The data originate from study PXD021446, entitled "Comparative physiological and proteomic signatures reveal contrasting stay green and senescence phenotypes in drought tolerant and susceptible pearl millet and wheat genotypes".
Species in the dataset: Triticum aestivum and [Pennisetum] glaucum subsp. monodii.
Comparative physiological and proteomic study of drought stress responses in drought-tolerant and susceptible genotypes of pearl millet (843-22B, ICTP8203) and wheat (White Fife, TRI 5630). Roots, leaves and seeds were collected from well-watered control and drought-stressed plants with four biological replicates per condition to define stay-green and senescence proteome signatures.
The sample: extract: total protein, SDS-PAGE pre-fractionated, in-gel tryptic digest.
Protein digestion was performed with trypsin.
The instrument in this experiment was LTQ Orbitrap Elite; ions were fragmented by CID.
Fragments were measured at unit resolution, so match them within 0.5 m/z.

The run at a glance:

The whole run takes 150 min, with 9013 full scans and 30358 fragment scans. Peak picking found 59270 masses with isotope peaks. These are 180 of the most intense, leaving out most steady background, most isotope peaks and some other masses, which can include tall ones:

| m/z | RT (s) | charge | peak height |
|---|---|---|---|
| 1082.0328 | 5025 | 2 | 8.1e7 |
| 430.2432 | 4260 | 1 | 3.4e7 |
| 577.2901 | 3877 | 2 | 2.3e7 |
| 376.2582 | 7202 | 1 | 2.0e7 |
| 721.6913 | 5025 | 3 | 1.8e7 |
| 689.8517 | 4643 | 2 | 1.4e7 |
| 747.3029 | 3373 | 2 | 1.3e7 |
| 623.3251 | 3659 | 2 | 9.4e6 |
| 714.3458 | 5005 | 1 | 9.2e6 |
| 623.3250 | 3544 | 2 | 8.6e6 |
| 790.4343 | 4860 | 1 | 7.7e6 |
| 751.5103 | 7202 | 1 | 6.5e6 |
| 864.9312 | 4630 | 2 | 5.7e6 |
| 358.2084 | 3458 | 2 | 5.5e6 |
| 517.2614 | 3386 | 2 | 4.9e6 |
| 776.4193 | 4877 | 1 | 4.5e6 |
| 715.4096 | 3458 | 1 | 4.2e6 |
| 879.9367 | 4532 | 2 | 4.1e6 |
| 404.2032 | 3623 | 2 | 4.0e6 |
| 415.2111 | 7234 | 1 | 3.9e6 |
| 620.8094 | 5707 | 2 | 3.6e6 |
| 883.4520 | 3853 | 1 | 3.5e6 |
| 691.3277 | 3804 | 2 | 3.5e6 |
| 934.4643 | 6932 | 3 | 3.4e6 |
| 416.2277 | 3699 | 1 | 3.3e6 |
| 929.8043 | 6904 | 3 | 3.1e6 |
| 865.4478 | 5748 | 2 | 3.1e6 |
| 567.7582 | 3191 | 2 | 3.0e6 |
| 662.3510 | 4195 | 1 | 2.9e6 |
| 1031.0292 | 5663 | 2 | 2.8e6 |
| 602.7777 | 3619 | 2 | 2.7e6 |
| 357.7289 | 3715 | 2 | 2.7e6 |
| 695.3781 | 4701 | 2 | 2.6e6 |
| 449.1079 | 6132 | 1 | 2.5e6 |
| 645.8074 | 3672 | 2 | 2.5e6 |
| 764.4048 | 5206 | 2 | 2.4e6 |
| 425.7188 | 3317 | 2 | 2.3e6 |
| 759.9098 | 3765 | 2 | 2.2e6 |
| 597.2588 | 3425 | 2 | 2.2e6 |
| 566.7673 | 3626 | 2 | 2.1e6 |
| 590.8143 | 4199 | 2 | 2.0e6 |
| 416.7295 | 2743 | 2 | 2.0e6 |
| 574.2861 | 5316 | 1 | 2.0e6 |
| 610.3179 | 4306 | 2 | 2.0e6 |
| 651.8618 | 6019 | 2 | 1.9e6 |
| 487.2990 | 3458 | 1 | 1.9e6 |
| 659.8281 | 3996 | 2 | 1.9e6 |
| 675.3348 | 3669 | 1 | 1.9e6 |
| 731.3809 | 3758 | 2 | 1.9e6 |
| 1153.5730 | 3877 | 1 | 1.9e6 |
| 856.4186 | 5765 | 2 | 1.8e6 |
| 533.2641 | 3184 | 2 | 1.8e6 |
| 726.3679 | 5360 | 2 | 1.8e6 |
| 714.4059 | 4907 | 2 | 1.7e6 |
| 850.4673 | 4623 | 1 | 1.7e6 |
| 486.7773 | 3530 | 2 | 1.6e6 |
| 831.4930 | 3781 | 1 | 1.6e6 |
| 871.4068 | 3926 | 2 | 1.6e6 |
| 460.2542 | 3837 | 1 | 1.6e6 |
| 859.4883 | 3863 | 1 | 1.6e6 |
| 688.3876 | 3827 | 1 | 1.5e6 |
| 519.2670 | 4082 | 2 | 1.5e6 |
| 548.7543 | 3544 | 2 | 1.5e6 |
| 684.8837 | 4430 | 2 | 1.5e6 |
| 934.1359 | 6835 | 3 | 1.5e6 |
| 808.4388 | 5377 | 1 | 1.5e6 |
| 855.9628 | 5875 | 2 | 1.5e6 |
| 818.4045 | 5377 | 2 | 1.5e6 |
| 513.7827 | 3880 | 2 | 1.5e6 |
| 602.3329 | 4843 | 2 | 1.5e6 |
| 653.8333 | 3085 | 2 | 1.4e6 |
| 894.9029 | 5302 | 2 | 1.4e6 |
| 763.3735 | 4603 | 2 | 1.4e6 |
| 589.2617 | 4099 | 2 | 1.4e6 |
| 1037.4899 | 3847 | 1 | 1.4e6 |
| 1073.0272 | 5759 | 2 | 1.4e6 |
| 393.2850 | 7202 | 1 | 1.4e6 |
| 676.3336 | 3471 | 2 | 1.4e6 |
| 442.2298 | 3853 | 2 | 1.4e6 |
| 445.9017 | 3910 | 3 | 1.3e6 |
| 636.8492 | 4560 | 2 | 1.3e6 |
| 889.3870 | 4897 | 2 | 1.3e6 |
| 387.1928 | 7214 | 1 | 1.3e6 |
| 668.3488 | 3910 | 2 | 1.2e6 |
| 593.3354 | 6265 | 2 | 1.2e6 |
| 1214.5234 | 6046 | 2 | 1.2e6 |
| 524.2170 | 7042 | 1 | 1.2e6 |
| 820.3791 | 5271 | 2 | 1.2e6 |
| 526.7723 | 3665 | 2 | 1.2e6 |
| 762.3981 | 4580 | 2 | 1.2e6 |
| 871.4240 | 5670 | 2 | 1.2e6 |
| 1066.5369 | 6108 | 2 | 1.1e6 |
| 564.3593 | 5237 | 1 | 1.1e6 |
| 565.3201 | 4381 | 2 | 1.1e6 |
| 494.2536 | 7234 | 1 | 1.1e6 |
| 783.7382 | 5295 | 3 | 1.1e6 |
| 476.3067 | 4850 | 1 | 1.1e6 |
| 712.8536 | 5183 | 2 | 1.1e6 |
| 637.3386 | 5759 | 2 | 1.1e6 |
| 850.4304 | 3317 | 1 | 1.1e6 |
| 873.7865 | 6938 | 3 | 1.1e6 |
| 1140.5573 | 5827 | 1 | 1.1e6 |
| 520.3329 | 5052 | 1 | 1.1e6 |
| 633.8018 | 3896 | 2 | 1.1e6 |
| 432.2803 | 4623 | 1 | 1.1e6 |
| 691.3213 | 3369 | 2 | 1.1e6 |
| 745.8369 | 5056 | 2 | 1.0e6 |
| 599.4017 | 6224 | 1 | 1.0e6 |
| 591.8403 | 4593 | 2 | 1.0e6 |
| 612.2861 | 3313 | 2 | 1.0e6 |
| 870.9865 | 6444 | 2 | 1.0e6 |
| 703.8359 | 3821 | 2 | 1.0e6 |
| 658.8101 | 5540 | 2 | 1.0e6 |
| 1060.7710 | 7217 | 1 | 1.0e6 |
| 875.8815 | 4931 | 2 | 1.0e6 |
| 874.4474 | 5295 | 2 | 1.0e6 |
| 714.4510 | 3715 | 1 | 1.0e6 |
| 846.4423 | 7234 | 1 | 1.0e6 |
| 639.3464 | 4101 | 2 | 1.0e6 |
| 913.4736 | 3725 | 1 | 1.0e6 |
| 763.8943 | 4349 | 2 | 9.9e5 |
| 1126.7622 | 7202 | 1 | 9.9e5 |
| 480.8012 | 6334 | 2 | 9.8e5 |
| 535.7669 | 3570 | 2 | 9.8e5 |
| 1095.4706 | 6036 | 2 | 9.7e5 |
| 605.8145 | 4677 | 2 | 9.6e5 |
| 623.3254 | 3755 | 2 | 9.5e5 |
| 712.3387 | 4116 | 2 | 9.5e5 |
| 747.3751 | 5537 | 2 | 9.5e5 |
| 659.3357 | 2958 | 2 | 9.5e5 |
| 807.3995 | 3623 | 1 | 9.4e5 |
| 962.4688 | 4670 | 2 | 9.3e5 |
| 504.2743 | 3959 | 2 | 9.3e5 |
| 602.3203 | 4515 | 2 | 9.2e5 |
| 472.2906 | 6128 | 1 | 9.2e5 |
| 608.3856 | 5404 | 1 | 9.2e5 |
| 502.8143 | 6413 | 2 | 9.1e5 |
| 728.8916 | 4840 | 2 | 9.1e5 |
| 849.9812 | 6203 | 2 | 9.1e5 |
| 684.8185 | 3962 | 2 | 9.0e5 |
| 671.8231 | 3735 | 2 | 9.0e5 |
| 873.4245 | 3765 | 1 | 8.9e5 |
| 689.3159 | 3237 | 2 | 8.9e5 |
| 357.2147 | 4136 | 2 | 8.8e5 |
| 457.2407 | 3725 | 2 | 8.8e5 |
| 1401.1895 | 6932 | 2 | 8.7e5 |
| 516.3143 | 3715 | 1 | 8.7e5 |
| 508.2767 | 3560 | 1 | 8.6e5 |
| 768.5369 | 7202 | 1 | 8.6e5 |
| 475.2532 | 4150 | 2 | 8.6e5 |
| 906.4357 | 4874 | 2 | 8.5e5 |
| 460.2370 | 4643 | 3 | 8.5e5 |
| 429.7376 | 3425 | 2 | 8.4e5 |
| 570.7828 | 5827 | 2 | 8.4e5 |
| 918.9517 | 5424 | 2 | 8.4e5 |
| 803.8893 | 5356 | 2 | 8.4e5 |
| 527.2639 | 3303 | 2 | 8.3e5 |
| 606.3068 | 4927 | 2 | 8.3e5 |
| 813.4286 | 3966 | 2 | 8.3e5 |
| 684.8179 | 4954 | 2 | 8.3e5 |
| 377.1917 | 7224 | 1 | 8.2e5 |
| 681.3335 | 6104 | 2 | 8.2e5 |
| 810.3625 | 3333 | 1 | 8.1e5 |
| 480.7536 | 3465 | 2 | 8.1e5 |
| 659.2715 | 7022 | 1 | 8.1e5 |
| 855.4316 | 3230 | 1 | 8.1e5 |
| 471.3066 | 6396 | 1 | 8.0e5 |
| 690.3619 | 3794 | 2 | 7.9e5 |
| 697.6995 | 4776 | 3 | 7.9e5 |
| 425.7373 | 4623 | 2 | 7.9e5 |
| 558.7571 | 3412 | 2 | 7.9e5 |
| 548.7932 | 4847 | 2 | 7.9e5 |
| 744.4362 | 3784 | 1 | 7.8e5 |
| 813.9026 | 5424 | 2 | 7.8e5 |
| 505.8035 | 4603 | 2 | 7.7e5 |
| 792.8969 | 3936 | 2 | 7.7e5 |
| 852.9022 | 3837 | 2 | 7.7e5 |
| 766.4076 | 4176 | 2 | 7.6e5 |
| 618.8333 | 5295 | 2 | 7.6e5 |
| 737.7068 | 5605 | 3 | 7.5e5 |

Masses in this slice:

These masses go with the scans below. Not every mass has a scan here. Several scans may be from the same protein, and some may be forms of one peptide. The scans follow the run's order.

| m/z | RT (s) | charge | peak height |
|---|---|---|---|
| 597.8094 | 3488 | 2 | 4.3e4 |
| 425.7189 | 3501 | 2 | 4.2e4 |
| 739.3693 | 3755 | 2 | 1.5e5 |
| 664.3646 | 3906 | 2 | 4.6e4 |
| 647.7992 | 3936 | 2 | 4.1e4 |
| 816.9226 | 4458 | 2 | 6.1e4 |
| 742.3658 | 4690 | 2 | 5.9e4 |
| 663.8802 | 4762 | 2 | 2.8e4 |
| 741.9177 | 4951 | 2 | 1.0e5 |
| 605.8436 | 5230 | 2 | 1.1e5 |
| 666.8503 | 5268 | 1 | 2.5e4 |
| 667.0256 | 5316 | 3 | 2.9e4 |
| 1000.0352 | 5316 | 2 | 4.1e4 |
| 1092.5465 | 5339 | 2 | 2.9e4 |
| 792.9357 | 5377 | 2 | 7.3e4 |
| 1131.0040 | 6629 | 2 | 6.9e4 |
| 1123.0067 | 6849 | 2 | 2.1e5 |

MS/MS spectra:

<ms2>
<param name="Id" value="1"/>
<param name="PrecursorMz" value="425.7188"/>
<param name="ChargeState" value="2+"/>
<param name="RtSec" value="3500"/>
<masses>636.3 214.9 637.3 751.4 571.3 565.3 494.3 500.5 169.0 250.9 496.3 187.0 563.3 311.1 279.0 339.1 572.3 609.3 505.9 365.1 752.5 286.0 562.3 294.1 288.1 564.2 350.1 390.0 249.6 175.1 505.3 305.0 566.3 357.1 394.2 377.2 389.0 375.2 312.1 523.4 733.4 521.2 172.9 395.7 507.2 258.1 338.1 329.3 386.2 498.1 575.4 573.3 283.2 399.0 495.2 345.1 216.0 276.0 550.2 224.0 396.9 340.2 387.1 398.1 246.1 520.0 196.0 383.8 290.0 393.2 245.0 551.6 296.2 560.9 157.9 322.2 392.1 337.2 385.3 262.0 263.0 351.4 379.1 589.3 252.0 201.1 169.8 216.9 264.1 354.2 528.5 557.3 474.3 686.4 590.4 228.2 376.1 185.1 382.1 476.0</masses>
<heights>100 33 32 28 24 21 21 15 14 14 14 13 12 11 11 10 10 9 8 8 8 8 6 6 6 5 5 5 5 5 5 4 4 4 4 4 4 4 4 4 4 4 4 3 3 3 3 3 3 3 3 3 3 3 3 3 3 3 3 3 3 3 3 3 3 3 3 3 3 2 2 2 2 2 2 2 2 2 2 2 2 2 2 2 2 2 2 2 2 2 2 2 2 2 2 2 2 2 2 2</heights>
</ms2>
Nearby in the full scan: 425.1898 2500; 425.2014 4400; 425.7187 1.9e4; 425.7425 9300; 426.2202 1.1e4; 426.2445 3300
Proposed sequence: VDAAEAFK
Confidence in the match: 0.99
Interpreted peaks: 187.0 = a2 | 214.9 = b2 | 258.1 = a3 | 286.0 = b3 | 294.1 = y2 | 339.1 = b4-H2O | 357.1 = b4 | 365.1 = y3 | 494.3 = y4 | 495.2 = y4 M+1 | 557.3 = b6 | 565.3 = y5 | 566.3 = y5 M+1 | 636.3 = y6 | 637.3 = y6 M+1 | 751.4 = y7 | 752.5 = y7 M+1

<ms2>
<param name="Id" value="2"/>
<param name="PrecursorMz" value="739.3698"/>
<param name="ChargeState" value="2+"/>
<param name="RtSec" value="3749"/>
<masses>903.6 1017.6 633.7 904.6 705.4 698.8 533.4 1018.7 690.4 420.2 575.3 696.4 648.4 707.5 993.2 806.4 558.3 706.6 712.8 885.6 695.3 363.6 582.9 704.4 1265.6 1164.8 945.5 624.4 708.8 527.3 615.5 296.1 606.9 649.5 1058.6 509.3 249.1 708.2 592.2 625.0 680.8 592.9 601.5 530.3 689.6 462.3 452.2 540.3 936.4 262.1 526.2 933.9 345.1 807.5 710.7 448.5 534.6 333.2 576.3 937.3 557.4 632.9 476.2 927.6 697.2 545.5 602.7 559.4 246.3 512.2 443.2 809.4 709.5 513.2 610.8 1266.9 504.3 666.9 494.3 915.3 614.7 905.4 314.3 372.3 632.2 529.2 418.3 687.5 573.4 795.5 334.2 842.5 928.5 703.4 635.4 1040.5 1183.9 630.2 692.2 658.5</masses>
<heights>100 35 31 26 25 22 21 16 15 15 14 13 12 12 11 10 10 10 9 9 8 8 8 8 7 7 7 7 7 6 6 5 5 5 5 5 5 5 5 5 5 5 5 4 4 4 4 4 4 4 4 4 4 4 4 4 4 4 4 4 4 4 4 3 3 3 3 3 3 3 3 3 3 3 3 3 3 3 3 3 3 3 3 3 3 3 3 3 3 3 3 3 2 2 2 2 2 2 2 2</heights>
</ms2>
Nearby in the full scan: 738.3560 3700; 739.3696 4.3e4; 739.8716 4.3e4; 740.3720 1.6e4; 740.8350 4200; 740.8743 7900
Proposed sequence: VLTM[Oxidation]NPTGDLSSAR
Confidence in the match: 0.99
Interpreted peaks: 246.3 = y2 | 314.3 = b3 | 333.2 = y3 | 420.2 = y4 | 533.4 = y5 | 534.6 = y5 M+1 | 557.4 = b5-H2O | 558.3 = b5-NH3 | 559.4 = b5-NH3 M+1 | 575.3 = b5 | 576.3 = b5 M+1 | 633.7 = y12 2+ | 648.4 = y6 | 649.5 = y6 M+1 | 705.4 = y7 | 706.6 = y7 M+1 | 806.4 = y8 | 807.5 = y8 M+1 | 885.6 = y9-H2O | 903.6 = y9 | 904.6 = y9 M+1 | 945.5 = b9 | 1017.6 = y10 | 1018.7 = y10 M+1 | 1040.5 = b10-H2O | 1058.6 = b10 | 1265.6 = y12

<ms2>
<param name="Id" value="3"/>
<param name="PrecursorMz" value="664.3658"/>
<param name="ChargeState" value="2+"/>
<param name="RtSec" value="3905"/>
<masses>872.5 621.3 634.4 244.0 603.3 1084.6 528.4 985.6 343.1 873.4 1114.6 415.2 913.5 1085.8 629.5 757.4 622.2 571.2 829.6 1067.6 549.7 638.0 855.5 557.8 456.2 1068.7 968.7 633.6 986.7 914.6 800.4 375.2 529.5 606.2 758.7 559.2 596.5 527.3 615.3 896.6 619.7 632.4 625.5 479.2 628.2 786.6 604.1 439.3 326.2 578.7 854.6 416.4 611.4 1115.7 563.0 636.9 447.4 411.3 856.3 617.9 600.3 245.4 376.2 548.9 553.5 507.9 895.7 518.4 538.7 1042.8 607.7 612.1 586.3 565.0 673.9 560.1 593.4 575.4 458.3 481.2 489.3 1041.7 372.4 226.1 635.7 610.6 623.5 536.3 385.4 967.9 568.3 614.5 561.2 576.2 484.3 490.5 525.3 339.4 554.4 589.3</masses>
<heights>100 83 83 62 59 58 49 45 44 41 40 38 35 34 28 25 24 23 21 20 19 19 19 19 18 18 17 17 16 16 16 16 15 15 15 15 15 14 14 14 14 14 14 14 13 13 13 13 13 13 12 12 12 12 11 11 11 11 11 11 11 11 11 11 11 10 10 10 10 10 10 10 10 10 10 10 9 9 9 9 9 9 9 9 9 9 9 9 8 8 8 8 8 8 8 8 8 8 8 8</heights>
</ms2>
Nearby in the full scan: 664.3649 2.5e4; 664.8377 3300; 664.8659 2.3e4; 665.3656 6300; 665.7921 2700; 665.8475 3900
Proposed sequence: VNEIDTQLK[Carbamyl]PK
Confidence in the match: 0.90
Interpreted peaks: 226.1 = y2-H2O | 244.0 = y2 | 326.2 = b3-NH3 | 343.1 = b3 | 415.2 = y3 | 416.4 = y3 M+1 | 439.3 = b4-NH3 | 456.2 = b4 | 528.4 = y4 | 529.5 = y4 M+1 | 571.2 = b5 | 757.4 = y6 | 800.4 = b7 | 872.5 = y7 | 873.4 = y7 M+1 | 913.5 = b8 | 914.6 = b8 M+1 | 985.6 = y8 | 986.7 = y8 M+1 | 1084.6 = b9 | 1085.8 = b9 M+1 | 1114.6 = y9 | 1115.7 = y9 M+1

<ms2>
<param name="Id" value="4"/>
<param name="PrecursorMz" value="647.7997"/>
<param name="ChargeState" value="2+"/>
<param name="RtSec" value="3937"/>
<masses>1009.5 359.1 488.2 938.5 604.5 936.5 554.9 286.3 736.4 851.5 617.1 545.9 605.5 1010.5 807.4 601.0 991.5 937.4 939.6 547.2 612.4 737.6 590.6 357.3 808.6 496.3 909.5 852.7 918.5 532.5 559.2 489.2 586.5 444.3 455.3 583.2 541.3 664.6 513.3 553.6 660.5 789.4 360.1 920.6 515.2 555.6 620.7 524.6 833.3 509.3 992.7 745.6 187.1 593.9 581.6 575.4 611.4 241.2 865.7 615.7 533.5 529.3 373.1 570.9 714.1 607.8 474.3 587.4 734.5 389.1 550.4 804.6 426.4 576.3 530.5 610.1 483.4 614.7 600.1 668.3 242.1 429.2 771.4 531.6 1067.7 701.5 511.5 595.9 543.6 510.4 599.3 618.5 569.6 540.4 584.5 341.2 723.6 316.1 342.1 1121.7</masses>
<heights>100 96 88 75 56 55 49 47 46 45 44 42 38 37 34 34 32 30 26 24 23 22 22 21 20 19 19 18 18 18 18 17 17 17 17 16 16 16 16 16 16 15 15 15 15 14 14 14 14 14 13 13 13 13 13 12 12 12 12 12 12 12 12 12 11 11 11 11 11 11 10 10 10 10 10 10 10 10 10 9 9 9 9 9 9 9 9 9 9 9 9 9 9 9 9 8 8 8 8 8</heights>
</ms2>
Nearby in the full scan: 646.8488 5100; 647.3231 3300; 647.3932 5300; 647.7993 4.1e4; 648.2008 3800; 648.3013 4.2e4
Proposed sequence: DAVASDTFEPSR
Confidence in the match: 0.99
Interpreted peaks: 187.1 = b2 | 286.3 = b3 | 357.3 = b4 | 359.1 = y3 | 360.1 = y3 M+1 | 444.3 = b5 | 488.2 = y4 | 489.2 = y4 M+1 | 541.3 = b6-H2O | 554.9 = y10 2+ | 559.2 = b6 | 736.4 = y6 | 737.6 = y6 M+1 | 789.4 = b8-H2O | 807.4 = b8 | 808.6 = b8 M+1 | 851.5 = y7 | 852.7 = y7 M+1 | 936.5 = b9 | 937.4 = b9 M+1 | 938.5 = y8 | 939.6 = y8 M+1 | 1009.5 = y9 | 1010.5 = y9 M+1

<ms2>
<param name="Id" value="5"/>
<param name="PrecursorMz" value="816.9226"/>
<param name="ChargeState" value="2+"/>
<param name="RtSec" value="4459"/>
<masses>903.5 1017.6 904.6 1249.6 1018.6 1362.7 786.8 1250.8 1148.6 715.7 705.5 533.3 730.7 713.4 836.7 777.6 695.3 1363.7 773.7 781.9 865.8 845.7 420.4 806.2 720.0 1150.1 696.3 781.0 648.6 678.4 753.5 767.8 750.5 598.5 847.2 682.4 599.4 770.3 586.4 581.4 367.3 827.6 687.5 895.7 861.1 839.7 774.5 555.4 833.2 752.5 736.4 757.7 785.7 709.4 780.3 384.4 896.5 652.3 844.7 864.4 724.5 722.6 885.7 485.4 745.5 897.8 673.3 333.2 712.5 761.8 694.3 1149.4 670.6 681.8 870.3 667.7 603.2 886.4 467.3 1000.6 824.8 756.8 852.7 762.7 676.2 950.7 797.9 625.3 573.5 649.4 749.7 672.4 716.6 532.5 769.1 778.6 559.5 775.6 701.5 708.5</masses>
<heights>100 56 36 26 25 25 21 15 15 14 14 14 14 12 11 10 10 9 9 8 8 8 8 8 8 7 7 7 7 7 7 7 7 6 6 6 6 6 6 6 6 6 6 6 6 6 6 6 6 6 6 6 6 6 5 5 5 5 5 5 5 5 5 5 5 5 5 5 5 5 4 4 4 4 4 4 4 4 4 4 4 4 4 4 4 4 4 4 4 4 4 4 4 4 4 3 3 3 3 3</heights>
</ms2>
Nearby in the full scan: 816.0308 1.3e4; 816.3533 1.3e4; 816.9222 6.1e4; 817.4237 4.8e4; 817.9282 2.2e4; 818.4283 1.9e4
Compared with scan 2, this peptide measures about 155.11 Da heavier. The peaks in common include scan 2's y3, y4, y5, y7, y9 and y10.
Proposed sequence: K[Carbamyl]VLTMNPTGDLSSAR
Confidence in the match: 0.70
Next best: [Carbamyl]-KVLTMNPTGDLSSAR, probability 0.20
The peaks do not settle the modification site.
Interpreted peaks (top candidate): 333.2 = y3 | 367.3 = b3-NH3 | 384.4 = b3 | 420.4 = y4 | 467.3 = b4-H2O | 485.4 = b4 | 533.3 = y5 | 598.5 = b5-H2O | 705.5 = y7 | 712.5 = b6-H2O | 713.4 = b6-NH3 | 827.6 = b7 | 903.5 = y9 | 904.6 = y9 M+1 | 1017.6 = y10 | 1018.6 = y10 M+1 | 1148.6 = y11 | 1149.4 = y11 M+1 | 1249.6 = y12 | 1250.8 = y12 M+1 | 1362.7 = y13 | 1363.7 = y13 M+1

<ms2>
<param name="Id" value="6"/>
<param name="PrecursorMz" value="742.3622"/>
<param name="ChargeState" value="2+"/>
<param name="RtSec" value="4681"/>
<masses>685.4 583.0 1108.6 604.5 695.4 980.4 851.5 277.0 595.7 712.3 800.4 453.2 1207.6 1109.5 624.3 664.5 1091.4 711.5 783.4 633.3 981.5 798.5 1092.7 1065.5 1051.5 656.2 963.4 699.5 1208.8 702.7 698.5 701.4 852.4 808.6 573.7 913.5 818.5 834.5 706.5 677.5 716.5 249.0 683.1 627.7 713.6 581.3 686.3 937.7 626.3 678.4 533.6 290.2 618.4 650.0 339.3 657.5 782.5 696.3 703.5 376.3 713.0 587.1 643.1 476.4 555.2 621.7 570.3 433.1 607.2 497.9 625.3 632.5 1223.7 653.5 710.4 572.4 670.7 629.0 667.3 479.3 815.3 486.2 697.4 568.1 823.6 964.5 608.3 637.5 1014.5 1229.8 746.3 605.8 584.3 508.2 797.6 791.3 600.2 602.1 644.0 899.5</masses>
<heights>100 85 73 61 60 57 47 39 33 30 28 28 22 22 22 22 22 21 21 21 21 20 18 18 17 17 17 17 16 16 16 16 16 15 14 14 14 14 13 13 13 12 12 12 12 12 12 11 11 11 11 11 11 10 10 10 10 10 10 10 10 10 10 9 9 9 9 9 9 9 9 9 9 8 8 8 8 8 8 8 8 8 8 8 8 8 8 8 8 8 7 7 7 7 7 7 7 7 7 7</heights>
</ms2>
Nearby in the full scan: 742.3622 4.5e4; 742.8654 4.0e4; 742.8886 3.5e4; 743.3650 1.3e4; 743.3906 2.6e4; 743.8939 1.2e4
Proposed sequence: FEVGAELNK[Carbamyl]YDR
Confidence in the match: 0.70
Interpreted peaks: 277.0 = b2 | 290.2 = y2 | 376.3 = b3 | 433.1 = b4 | 453.2 = y3 | 476.4 = a5 | 486.2 = b5-H2O | 604.5 = y10 2+ | 624.3 = y4 | 625.3 = y4 M+1 | 633.3 = b6 | 746.3 = b7 | 851.5 = y6 | 852.4 = y6 M+1 | 980.4 = y7 | 981.5 = y7 M+1 | 1014.5 = b9-NH3 | 1051.5 = y8 | 1108.6 = y9 | 1109.5 = y9 M+1 | 1207.6 = y10

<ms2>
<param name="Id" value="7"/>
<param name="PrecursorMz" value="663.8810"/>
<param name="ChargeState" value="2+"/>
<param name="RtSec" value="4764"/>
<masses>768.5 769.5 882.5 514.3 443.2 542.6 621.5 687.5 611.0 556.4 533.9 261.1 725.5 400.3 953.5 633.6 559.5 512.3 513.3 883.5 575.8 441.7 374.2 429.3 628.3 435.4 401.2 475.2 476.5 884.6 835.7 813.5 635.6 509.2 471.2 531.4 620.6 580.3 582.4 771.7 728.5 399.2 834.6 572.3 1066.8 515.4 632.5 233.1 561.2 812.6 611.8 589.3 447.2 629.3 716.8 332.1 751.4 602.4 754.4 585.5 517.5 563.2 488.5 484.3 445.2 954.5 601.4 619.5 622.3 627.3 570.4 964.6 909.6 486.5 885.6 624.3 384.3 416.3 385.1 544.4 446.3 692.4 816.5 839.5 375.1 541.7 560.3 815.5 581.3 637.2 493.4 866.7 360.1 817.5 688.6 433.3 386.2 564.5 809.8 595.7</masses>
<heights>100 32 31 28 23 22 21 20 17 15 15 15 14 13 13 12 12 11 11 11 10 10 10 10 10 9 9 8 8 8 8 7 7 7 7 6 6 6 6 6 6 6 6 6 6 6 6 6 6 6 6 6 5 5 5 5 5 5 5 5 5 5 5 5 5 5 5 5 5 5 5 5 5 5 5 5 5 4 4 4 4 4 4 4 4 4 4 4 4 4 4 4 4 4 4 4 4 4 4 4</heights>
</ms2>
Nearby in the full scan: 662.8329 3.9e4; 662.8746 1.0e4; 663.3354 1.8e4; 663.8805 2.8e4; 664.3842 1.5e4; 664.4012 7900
Proposed sequence: LFLANPDLPK[Carbamyl]R
Confidence in the match: 0.90
Interpreted peaks: 261.1 = b2 | 374.2 = b3 | 441.7 = y7 2+ | 443.2 = y3 | 445.2 = b4 | 533.9 = y9 2+ | 556.4 = y4 | 751.4 = y6-NH3 | 754.4 = b7-NH3 | 768.5 = y6 | 769.5 = y6 M+1 | 882.5 = y7 | 883.5 = y7 M+1 | 953.5 = y8 | 954.5 = y8 M+1 | 964.6 = b9-NH3

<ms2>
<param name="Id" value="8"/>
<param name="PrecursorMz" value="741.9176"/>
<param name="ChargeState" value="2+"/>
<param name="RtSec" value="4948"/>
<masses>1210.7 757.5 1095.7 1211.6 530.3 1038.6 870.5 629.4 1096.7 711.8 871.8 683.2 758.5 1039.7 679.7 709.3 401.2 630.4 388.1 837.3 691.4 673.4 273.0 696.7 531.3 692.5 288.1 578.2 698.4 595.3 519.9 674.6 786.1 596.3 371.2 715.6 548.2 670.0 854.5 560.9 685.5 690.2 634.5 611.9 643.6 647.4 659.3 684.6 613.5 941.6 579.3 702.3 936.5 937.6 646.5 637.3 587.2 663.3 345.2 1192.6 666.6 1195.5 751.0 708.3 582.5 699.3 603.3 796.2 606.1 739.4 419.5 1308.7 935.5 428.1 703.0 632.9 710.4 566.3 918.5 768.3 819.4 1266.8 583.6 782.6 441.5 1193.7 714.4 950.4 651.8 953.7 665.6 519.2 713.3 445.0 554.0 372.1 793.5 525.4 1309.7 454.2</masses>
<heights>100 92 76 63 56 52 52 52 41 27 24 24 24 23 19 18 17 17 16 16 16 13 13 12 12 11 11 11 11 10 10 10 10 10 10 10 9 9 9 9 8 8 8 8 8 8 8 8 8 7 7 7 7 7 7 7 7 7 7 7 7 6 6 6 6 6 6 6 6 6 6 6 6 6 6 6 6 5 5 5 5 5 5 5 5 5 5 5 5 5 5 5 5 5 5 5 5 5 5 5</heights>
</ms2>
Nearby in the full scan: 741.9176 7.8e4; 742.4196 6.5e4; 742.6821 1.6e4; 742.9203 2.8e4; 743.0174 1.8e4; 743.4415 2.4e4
Proposed sequence: TK[Carbamyl]DGPALQVELLR
Confidence in the match: 0.90
Interpreted peaks: 273.0 = b2 | 288.1 = y2 | 371.2 = b3-NH3 | 388.1 = b3 | 401.2 = y3 | 428.1 = b4-NH3 | 519.9 = y9 2+ | 530.3 = y4 | 531.3 = y4 M+1 | 595.3 = b6-H2O | 629.4 = y5 | 630.4 = y5 M+1 | 691.4 = y12 2+ | 698.4 = a7 | 708.3 = b7-H2O | 709.3 = b7-NH3 | 710.4 = b7-NH3 M+1 | 739.4 = y6-H2O | 757.5 = y6 | 758.5 = y6 M+1 | 837.3 = b8-NH3 | 854.5 = b8 | 870.5 = y7 | 935.5 = b9-H2O | 936.5 = b9-NH3 | 941.6 = y8 | 1038.6 = y9 | 1039.7 = y9 M+1 | 1095.7 = y10 | 1096.7 = y10 M+1 | 1192.6 = y11-H2O | 1210.7 = y11 | 1211.6 = y11 M+1 | 1308.7 = b12 | 1309.7 = b12 M+1

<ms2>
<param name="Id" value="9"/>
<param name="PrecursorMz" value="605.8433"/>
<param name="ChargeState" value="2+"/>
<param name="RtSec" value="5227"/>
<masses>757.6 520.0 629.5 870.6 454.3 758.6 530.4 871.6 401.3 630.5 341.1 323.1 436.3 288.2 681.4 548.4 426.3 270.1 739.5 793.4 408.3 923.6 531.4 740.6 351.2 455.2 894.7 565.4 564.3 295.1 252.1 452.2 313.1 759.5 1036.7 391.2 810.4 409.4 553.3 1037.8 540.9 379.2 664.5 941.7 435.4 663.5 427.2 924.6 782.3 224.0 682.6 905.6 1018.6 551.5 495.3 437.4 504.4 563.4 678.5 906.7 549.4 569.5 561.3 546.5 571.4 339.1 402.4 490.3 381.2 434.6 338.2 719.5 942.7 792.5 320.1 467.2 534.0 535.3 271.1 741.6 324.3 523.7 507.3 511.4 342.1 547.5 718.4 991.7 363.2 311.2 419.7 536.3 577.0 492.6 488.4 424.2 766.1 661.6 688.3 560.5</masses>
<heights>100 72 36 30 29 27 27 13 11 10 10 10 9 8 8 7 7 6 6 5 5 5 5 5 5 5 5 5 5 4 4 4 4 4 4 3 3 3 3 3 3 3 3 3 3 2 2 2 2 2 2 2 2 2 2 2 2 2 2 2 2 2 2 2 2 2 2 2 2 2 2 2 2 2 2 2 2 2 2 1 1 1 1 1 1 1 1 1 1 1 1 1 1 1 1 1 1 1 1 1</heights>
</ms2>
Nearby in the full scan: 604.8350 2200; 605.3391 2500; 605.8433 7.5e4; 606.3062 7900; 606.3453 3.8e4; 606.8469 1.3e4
Relative to scan 8, this peptide measures about 272.15 Da lighter. The peaks in common include scan 8's y2, y3, y4, y5, y6, y7, y8 and y9 2+. Shifted by that mass: that scan's b12 to 1036.7 (b10 here).
Proposed sequence: DGPALQVELLR
Confidence in the match: 0.99
Interpreted peaks: 252.1 = b3-H2O | 270.1 = b3 | 288.2 = y2 | 313.1 = a4 | 323.1 = b4-H2O | 341.1 = b4 | 401.3 = y3 | 402.4 = y3 M+1 | 426.3 = a5 | 436.3 = b5-H2O | 437.4 = b5-H2O M+1 | 454.3 = b5 | 455.2 = b5 M+1 | 520.0 = y9 2+ | 530.4 = y4 | 531.4 = y4 M+1 | 548.4 = y10 2+ | 564.3 = b6-H2O | 629.5 = y5 | 630.5 = y5 M+1 | 663.5 = b7-H2O | 681.4 = b7 | 682.6 = b7 M+1 | 739.5 = y6-H2O | 757.6 = y6 | 758.6 = y6 M+1 | 793.4 = b8-NH3 | 810.4 = b8 | 870.6 = y7 | 871.6 = y7 M+1 | 905.6 = b9-H2O | 923.6 = b9 | 941.7 = y8 | 942.7 = y8 M+1 | 1018.6 = b10-H2O | 1036.7 = b10 | 1037.8 = b10 M+1

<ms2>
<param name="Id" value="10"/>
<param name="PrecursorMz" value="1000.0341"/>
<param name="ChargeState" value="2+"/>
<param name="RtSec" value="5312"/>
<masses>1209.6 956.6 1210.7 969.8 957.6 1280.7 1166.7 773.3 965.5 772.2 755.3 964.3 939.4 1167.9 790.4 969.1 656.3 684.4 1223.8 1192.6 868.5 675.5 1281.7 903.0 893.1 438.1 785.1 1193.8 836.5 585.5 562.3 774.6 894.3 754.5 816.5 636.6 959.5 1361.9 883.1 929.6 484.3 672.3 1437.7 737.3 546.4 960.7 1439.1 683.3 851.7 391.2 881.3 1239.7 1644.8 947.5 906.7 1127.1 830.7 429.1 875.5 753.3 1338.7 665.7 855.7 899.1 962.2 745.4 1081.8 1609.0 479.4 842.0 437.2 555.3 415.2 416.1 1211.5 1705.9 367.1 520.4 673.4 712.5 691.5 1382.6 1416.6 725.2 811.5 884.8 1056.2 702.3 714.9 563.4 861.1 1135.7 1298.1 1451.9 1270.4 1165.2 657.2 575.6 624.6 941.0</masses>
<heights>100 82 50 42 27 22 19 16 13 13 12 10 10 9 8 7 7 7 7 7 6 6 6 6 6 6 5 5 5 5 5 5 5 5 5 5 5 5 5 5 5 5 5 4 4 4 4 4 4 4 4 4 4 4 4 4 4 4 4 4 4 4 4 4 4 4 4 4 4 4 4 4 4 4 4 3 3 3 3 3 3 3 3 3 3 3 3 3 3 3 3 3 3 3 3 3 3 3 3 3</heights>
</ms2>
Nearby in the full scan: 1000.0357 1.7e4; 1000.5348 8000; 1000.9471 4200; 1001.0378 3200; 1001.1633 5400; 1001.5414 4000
Proposed sequence: VAFENGTAPIPNLIK[Carbamyl]ESR
Confidence in the match: 0.40
Interpreted peaks: 391.2 = y3 | 429.1 = b4-H2O | 562.3 = y4 | 675.5 = y5 | 702.3 = b7-NH3 | 772.2 = b8-H2O | 773.3 = b8-NH3 | 790.4 = b8 | 1209.6 = y10 | 1210.7 = y10 M+1 | 1280.7 = y11 | 1281.7 = y11 M+1 | 1437.7 = b14 | 1609.0 = b15

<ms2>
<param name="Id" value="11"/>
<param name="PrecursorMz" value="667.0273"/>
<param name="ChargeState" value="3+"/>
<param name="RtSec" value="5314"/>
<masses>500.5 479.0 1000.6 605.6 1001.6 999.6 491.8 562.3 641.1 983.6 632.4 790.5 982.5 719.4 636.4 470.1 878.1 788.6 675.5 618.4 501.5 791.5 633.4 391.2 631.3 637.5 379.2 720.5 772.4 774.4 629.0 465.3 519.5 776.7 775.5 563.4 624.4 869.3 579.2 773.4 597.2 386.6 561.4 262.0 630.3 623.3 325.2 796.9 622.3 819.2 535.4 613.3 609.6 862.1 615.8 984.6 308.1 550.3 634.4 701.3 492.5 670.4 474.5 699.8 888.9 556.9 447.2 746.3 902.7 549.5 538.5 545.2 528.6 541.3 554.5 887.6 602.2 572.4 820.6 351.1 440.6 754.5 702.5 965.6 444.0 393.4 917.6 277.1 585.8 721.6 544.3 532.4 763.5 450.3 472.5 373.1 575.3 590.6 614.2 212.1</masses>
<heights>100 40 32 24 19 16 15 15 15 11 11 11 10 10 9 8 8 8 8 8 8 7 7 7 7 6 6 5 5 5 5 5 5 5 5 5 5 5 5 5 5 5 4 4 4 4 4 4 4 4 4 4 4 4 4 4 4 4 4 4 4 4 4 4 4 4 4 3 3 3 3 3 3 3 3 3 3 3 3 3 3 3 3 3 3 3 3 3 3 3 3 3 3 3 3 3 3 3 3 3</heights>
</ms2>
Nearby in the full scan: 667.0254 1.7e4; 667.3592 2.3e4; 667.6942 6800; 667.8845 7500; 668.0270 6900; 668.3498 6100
Proposed sequence: VAFENGTAPIPNLIK[Carbamyl]ESR
Confidence in the match: 0.90
Interpreted peaks: 491.8 = b10-H2O 2+ | 500.5 = y8 2+ | 562.3 = y4 | 563.4 = y4 M+1 | 605.6 = y10 2+ | 618.4 = b6 | 641.1 = y11 2+ | 675.5 = y5 | 719.4 = b7 | 720.5 = b7 M+1 | 788.6 = y6 | 790.5 = b8 | 902.7 = y7 | 982.5 = b10-H2O or y8-NH3 | 983.6 = b10-NH3 | 984.6 = b10-NH3 M+1 | 999.6 = y8 | 1000.6 = b10 | 1001.6 = b10 M+1

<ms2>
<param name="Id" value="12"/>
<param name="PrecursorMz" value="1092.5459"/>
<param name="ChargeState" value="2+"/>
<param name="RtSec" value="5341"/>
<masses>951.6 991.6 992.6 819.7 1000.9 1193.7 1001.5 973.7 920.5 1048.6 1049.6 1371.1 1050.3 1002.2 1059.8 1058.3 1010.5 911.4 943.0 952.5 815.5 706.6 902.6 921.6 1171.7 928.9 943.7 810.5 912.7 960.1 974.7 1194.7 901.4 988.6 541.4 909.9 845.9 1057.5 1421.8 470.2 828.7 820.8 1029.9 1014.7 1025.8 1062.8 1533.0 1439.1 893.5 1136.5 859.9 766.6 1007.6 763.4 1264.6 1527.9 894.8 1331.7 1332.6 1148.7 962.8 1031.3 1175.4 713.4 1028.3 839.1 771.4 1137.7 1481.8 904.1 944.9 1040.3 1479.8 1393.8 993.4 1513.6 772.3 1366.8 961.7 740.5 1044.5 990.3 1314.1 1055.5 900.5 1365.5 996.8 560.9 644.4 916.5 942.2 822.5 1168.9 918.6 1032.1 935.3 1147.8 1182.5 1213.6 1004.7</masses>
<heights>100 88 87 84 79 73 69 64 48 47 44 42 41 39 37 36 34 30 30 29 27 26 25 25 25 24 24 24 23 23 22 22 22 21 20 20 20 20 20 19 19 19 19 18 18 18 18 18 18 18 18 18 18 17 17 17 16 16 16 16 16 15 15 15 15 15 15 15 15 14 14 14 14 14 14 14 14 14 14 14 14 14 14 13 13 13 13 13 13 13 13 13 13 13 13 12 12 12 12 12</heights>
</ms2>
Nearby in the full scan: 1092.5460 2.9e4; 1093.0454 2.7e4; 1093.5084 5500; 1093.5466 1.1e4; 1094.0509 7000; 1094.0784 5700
Proposed sequence: AVLVDHALTAGPGEAESEATVF
Confidence in the match: 0.99
Interpreted peaks: 706.6 = b7 | 819.7 = b8 | 820.8 = b8 M+1 | 902.6 = b9-H2O | 920.5 = b9 | 921.6 = b9 M+1 | 973.7 = b10-H2O | 974.7 = b10-H2O M+1 | 991.6 = b10 | 1007.6 = y20 2+ | 1048.6 = b11 | 1136.5 = y11 | 1137.7 = y11 M+1 | 1193.7 = y12 | 1194.7 = y12 M+1 | 1264.6 = y13 | 1331.7 = b14 | 1332.6 = b14 M+1

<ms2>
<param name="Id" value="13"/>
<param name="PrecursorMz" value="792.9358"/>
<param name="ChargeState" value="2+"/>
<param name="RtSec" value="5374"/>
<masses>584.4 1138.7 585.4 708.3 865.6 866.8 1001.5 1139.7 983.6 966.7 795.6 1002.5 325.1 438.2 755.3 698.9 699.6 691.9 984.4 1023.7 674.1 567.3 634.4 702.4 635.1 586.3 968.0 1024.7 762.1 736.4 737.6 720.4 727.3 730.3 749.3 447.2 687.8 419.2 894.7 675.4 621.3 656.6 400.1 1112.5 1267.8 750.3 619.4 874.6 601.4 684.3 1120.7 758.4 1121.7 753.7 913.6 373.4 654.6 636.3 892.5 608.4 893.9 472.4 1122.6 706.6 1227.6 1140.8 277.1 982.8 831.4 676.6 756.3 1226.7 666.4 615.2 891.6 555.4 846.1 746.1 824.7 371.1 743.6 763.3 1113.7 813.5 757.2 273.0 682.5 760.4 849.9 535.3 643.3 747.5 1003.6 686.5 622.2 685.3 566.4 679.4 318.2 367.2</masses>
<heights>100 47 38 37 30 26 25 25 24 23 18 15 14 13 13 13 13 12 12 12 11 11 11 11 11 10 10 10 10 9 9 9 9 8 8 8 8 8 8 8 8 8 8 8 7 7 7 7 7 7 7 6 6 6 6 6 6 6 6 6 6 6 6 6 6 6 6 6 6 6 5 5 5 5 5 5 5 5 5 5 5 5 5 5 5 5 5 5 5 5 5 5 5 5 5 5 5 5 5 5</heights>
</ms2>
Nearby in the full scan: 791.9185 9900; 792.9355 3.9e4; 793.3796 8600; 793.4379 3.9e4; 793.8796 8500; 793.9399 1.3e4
Proposed sequence: VAFEN[Deamidated]GTAPIPNLIK
Confidence in the match: 0.99
Interpreted peaks: 318.2 = b3 | 373.4 = y3 | 447.2 = b4 | 566.4 = y5-H2O | 584.4 = y5 | 585.4 = y5 M+1 | 601.4 = b6-H2O | 619.4 = b6 | 634.4 = y12 2+ | 698.9 = y13-H2O 2+ | 702.4 = b7-H2O | 708.3 = y13 2+ | 720.4 = b7 | 865.6 = y8 | 966.7 = y9 | 983.6 = b10-H2O | 984.4 = b10-H2O M+1 | 1001.5 = b10 | 1002.5 = b10 M+1 | 1023.7 = y10 | 1024.7 = y10 M+1 | 1120.7 = y11-H2O | 1138.7 = y11 | 1139.7 = y11 M+1 | 1267.8 = y12

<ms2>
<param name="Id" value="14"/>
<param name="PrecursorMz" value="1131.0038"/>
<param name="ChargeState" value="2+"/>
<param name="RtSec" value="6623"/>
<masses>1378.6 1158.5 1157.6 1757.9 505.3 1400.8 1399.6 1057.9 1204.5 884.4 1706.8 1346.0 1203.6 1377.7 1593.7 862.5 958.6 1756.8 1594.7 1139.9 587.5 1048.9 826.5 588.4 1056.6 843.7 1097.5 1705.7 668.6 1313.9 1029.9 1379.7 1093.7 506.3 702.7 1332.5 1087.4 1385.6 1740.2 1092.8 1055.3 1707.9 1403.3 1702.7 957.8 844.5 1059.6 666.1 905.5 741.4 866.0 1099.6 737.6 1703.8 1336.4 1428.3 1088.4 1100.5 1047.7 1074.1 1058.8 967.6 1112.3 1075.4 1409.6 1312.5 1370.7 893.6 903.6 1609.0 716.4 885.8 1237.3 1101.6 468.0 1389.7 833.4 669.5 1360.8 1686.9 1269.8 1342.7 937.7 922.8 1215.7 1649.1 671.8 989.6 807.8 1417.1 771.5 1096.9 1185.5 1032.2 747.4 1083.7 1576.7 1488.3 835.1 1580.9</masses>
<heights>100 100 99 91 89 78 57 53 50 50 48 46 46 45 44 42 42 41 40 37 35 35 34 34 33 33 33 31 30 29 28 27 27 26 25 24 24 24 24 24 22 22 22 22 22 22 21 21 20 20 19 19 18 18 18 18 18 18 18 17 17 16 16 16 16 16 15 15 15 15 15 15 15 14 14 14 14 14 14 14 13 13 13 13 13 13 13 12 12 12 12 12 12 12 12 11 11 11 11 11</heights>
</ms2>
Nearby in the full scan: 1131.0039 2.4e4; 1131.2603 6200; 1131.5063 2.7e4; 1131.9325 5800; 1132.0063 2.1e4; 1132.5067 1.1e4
Proposed sequence: M[Oxidation]TFYTSDPVVGYTDYPFLE
Confidence in the match: 0.99
Interpreted peaks: 505.3 = y4 | 506.3 = y4 M+1 | 747.4 = b6 | 862.5 = b7 | 884.4 = y7 | 1157.6 = b10 | 1203.6 = y10 | 1377.7 = b12 | 1399.6 = y12 | 1593.7 = b14 | 1594.7 = b14 M+1 | 1702.7 = y15 | 1703.8 = y15 M+1 | 1756.8 = b15

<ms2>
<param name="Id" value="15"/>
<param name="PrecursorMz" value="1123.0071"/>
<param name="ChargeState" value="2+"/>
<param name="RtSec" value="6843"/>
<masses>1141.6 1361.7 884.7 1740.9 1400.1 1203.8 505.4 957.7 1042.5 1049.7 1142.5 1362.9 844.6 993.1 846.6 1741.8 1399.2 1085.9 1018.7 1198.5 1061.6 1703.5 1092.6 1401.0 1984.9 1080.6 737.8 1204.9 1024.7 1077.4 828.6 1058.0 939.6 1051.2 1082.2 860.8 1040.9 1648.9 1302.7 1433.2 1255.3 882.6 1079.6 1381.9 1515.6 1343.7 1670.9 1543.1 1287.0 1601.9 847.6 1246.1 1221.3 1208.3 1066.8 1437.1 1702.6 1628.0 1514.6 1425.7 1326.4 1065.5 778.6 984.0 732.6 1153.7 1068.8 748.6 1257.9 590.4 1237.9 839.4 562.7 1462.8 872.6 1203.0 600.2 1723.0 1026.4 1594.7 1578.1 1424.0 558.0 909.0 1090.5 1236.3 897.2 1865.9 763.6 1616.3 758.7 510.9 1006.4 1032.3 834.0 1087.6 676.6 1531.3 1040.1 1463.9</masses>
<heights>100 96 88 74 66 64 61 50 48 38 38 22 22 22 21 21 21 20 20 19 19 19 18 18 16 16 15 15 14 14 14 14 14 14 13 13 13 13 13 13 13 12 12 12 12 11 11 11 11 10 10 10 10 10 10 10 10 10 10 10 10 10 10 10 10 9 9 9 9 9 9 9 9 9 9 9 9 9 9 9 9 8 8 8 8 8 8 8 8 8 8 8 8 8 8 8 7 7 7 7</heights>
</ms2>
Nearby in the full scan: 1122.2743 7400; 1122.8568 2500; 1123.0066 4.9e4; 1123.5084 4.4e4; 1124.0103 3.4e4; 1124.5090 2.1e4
Against scan 14, this peptide measures about 15.99 Da lighter. Recurring here: scan 14's y4, y7, y10 and y12. Shifted by that mass: that scan's b7 to 846.6, b10 to 1141.6, b12 to 1361.7, b15 to 1740.9.
Proposed sequence: MTFYTSDPVVGYTDYPFLE
Confidence in the match: 0.99
Interpreted peaks: 505.4 = y4 | 846.6 = b7 | 847.6 = b7 M+1 | 884.7 = y7 | 1042.5 = b9 | 1087.6 = y9-NH3 | 1141.6 = b10 | 1142.5 = b10 M+1 | 1198.5 = b11 | 1203.8 = y10 | 1204.9 = y10 M+1 | 1302.7 = y11 | 1343.7 = b12-H2O | 1361.7 = b12 | 1362.9 = b12 M+1 | 1400.1 = y12 | 1401.0 = y12 M+1 | 1462.8 = b13 | 1463.9 = b13 M+1 | 1601.9 = y14 | 1740.9 = b15 | 1741.8 = b15 M+1 | 1865.9 = y16 | 1984.9 = b17

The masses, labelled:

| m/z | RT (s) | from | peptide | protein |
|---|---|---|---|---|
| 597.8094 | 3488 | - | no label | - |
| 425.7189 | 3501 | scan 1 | VDAAEAFK | Phenylalanine ammonia-lyase (A0A3B6PL15) |
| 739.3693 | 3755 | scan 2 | VLTM[Oxidation]NPTGDLSSAR | Phenylalanine ammonia-lyase (A0A3B6PL15) |
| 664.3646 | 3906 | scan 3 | VNEIDTQLK[Carbamyl]PK | Phenylalanine ammonia-lyase (A0A3B6PL15) |
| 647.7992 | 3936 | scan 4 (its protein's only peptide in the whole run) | DAVASDTFEPSR | non-specific serine/threonine protein kinase (A0A1D5WD85) (rests on one peptide) |
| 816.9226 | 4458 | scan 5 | K[Carbamyl]VLTMNPTGDLSSAR (site uncertain) | Phenylalanine ammonia-lyase (A0A3B6PL15) |
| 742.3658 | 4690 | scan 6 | FEVGAELNK[Carbamyl]YDR (uncertain) | NADH:flavin oxidoreductase/NADH oxidase N-terminal domain-containing protein (A0A9R1IN86), if the peptide is right |
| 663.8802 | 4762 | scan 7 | LFLANPDLPK[Carbamyl]R | NADH:flavin oxidoreductase/NADH oxidase N-terminal domain-containing protein (A0A9R1IN86) |
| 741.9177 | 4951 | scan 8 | TK[Carbamyl]DGPALQVELLR | Phenylalanine ammonia-lyase (A0A3B6PL15) |
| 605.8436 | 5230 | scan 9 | DGPALQVELLR | Phenylalanine ammonia-lyase (A0A3B6PL15) |
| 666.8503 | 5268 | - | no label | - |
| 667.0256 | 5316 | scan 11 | VAFENGTAPIPNLIK[Carbamyl]ESR | Phenylalanine ammonia-lyase (A0A3B6PL15) |
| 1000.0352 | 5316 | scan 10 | VAFENGTAPIPNLIK[Carbamyl]ESR (only a guess) | Phenylalanine ammonia-lyase (A0A3B6PL15), if the peptide is right |
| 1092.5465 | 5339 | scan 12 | AVLVDHALTAGPGEAESEATVF | Phenylalanine ammonia-lyase (A0A3B6PL15) |
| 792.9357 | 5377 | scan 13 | VAFEN[Deamidated]GTAPIPNLIK | Phenylalanine ammonia-lyase (A0A3B6PL15) |
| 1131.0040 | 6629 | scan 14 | M[Oxidation]TFYTSDPVVGYTDYPFLE | NADH:flavin oxidoreductase/NADH oxidase N-terminal domain-containing protein (A0A9R1IN86) |
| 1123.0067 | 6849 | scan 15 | MTFYTSDPVVGYTDYPFLE | NADH:flavin oxidoreductase/NADH oxidase N-terminal domain-containing protein (A0A9R1IN86) |

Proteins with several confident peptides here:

- Scans 1, 2, 3, 5, 8, 9, 11, 12 and 13: 9 peptides of Phenylalanine ammonia-lyase (LOC123137534, A0A3B6PL15, Triticum aestivum). These scans cover residues 110-122, 219-226, 324-334, 533-547, 582-603 and 626-643 of its 704 residues. Scan 10 may belong here too.
- Scans 7, 14 and 15: 2 peptides of NADH:flavin oxidoreductase/NADH oxidase N-terminal domain-containing protein (CFC21_004800, A0A9R1IN86, Triticum aestivum). These scans cover residues 321-331 and 344-362 of its 362 residues. Scan 6 may belong here too.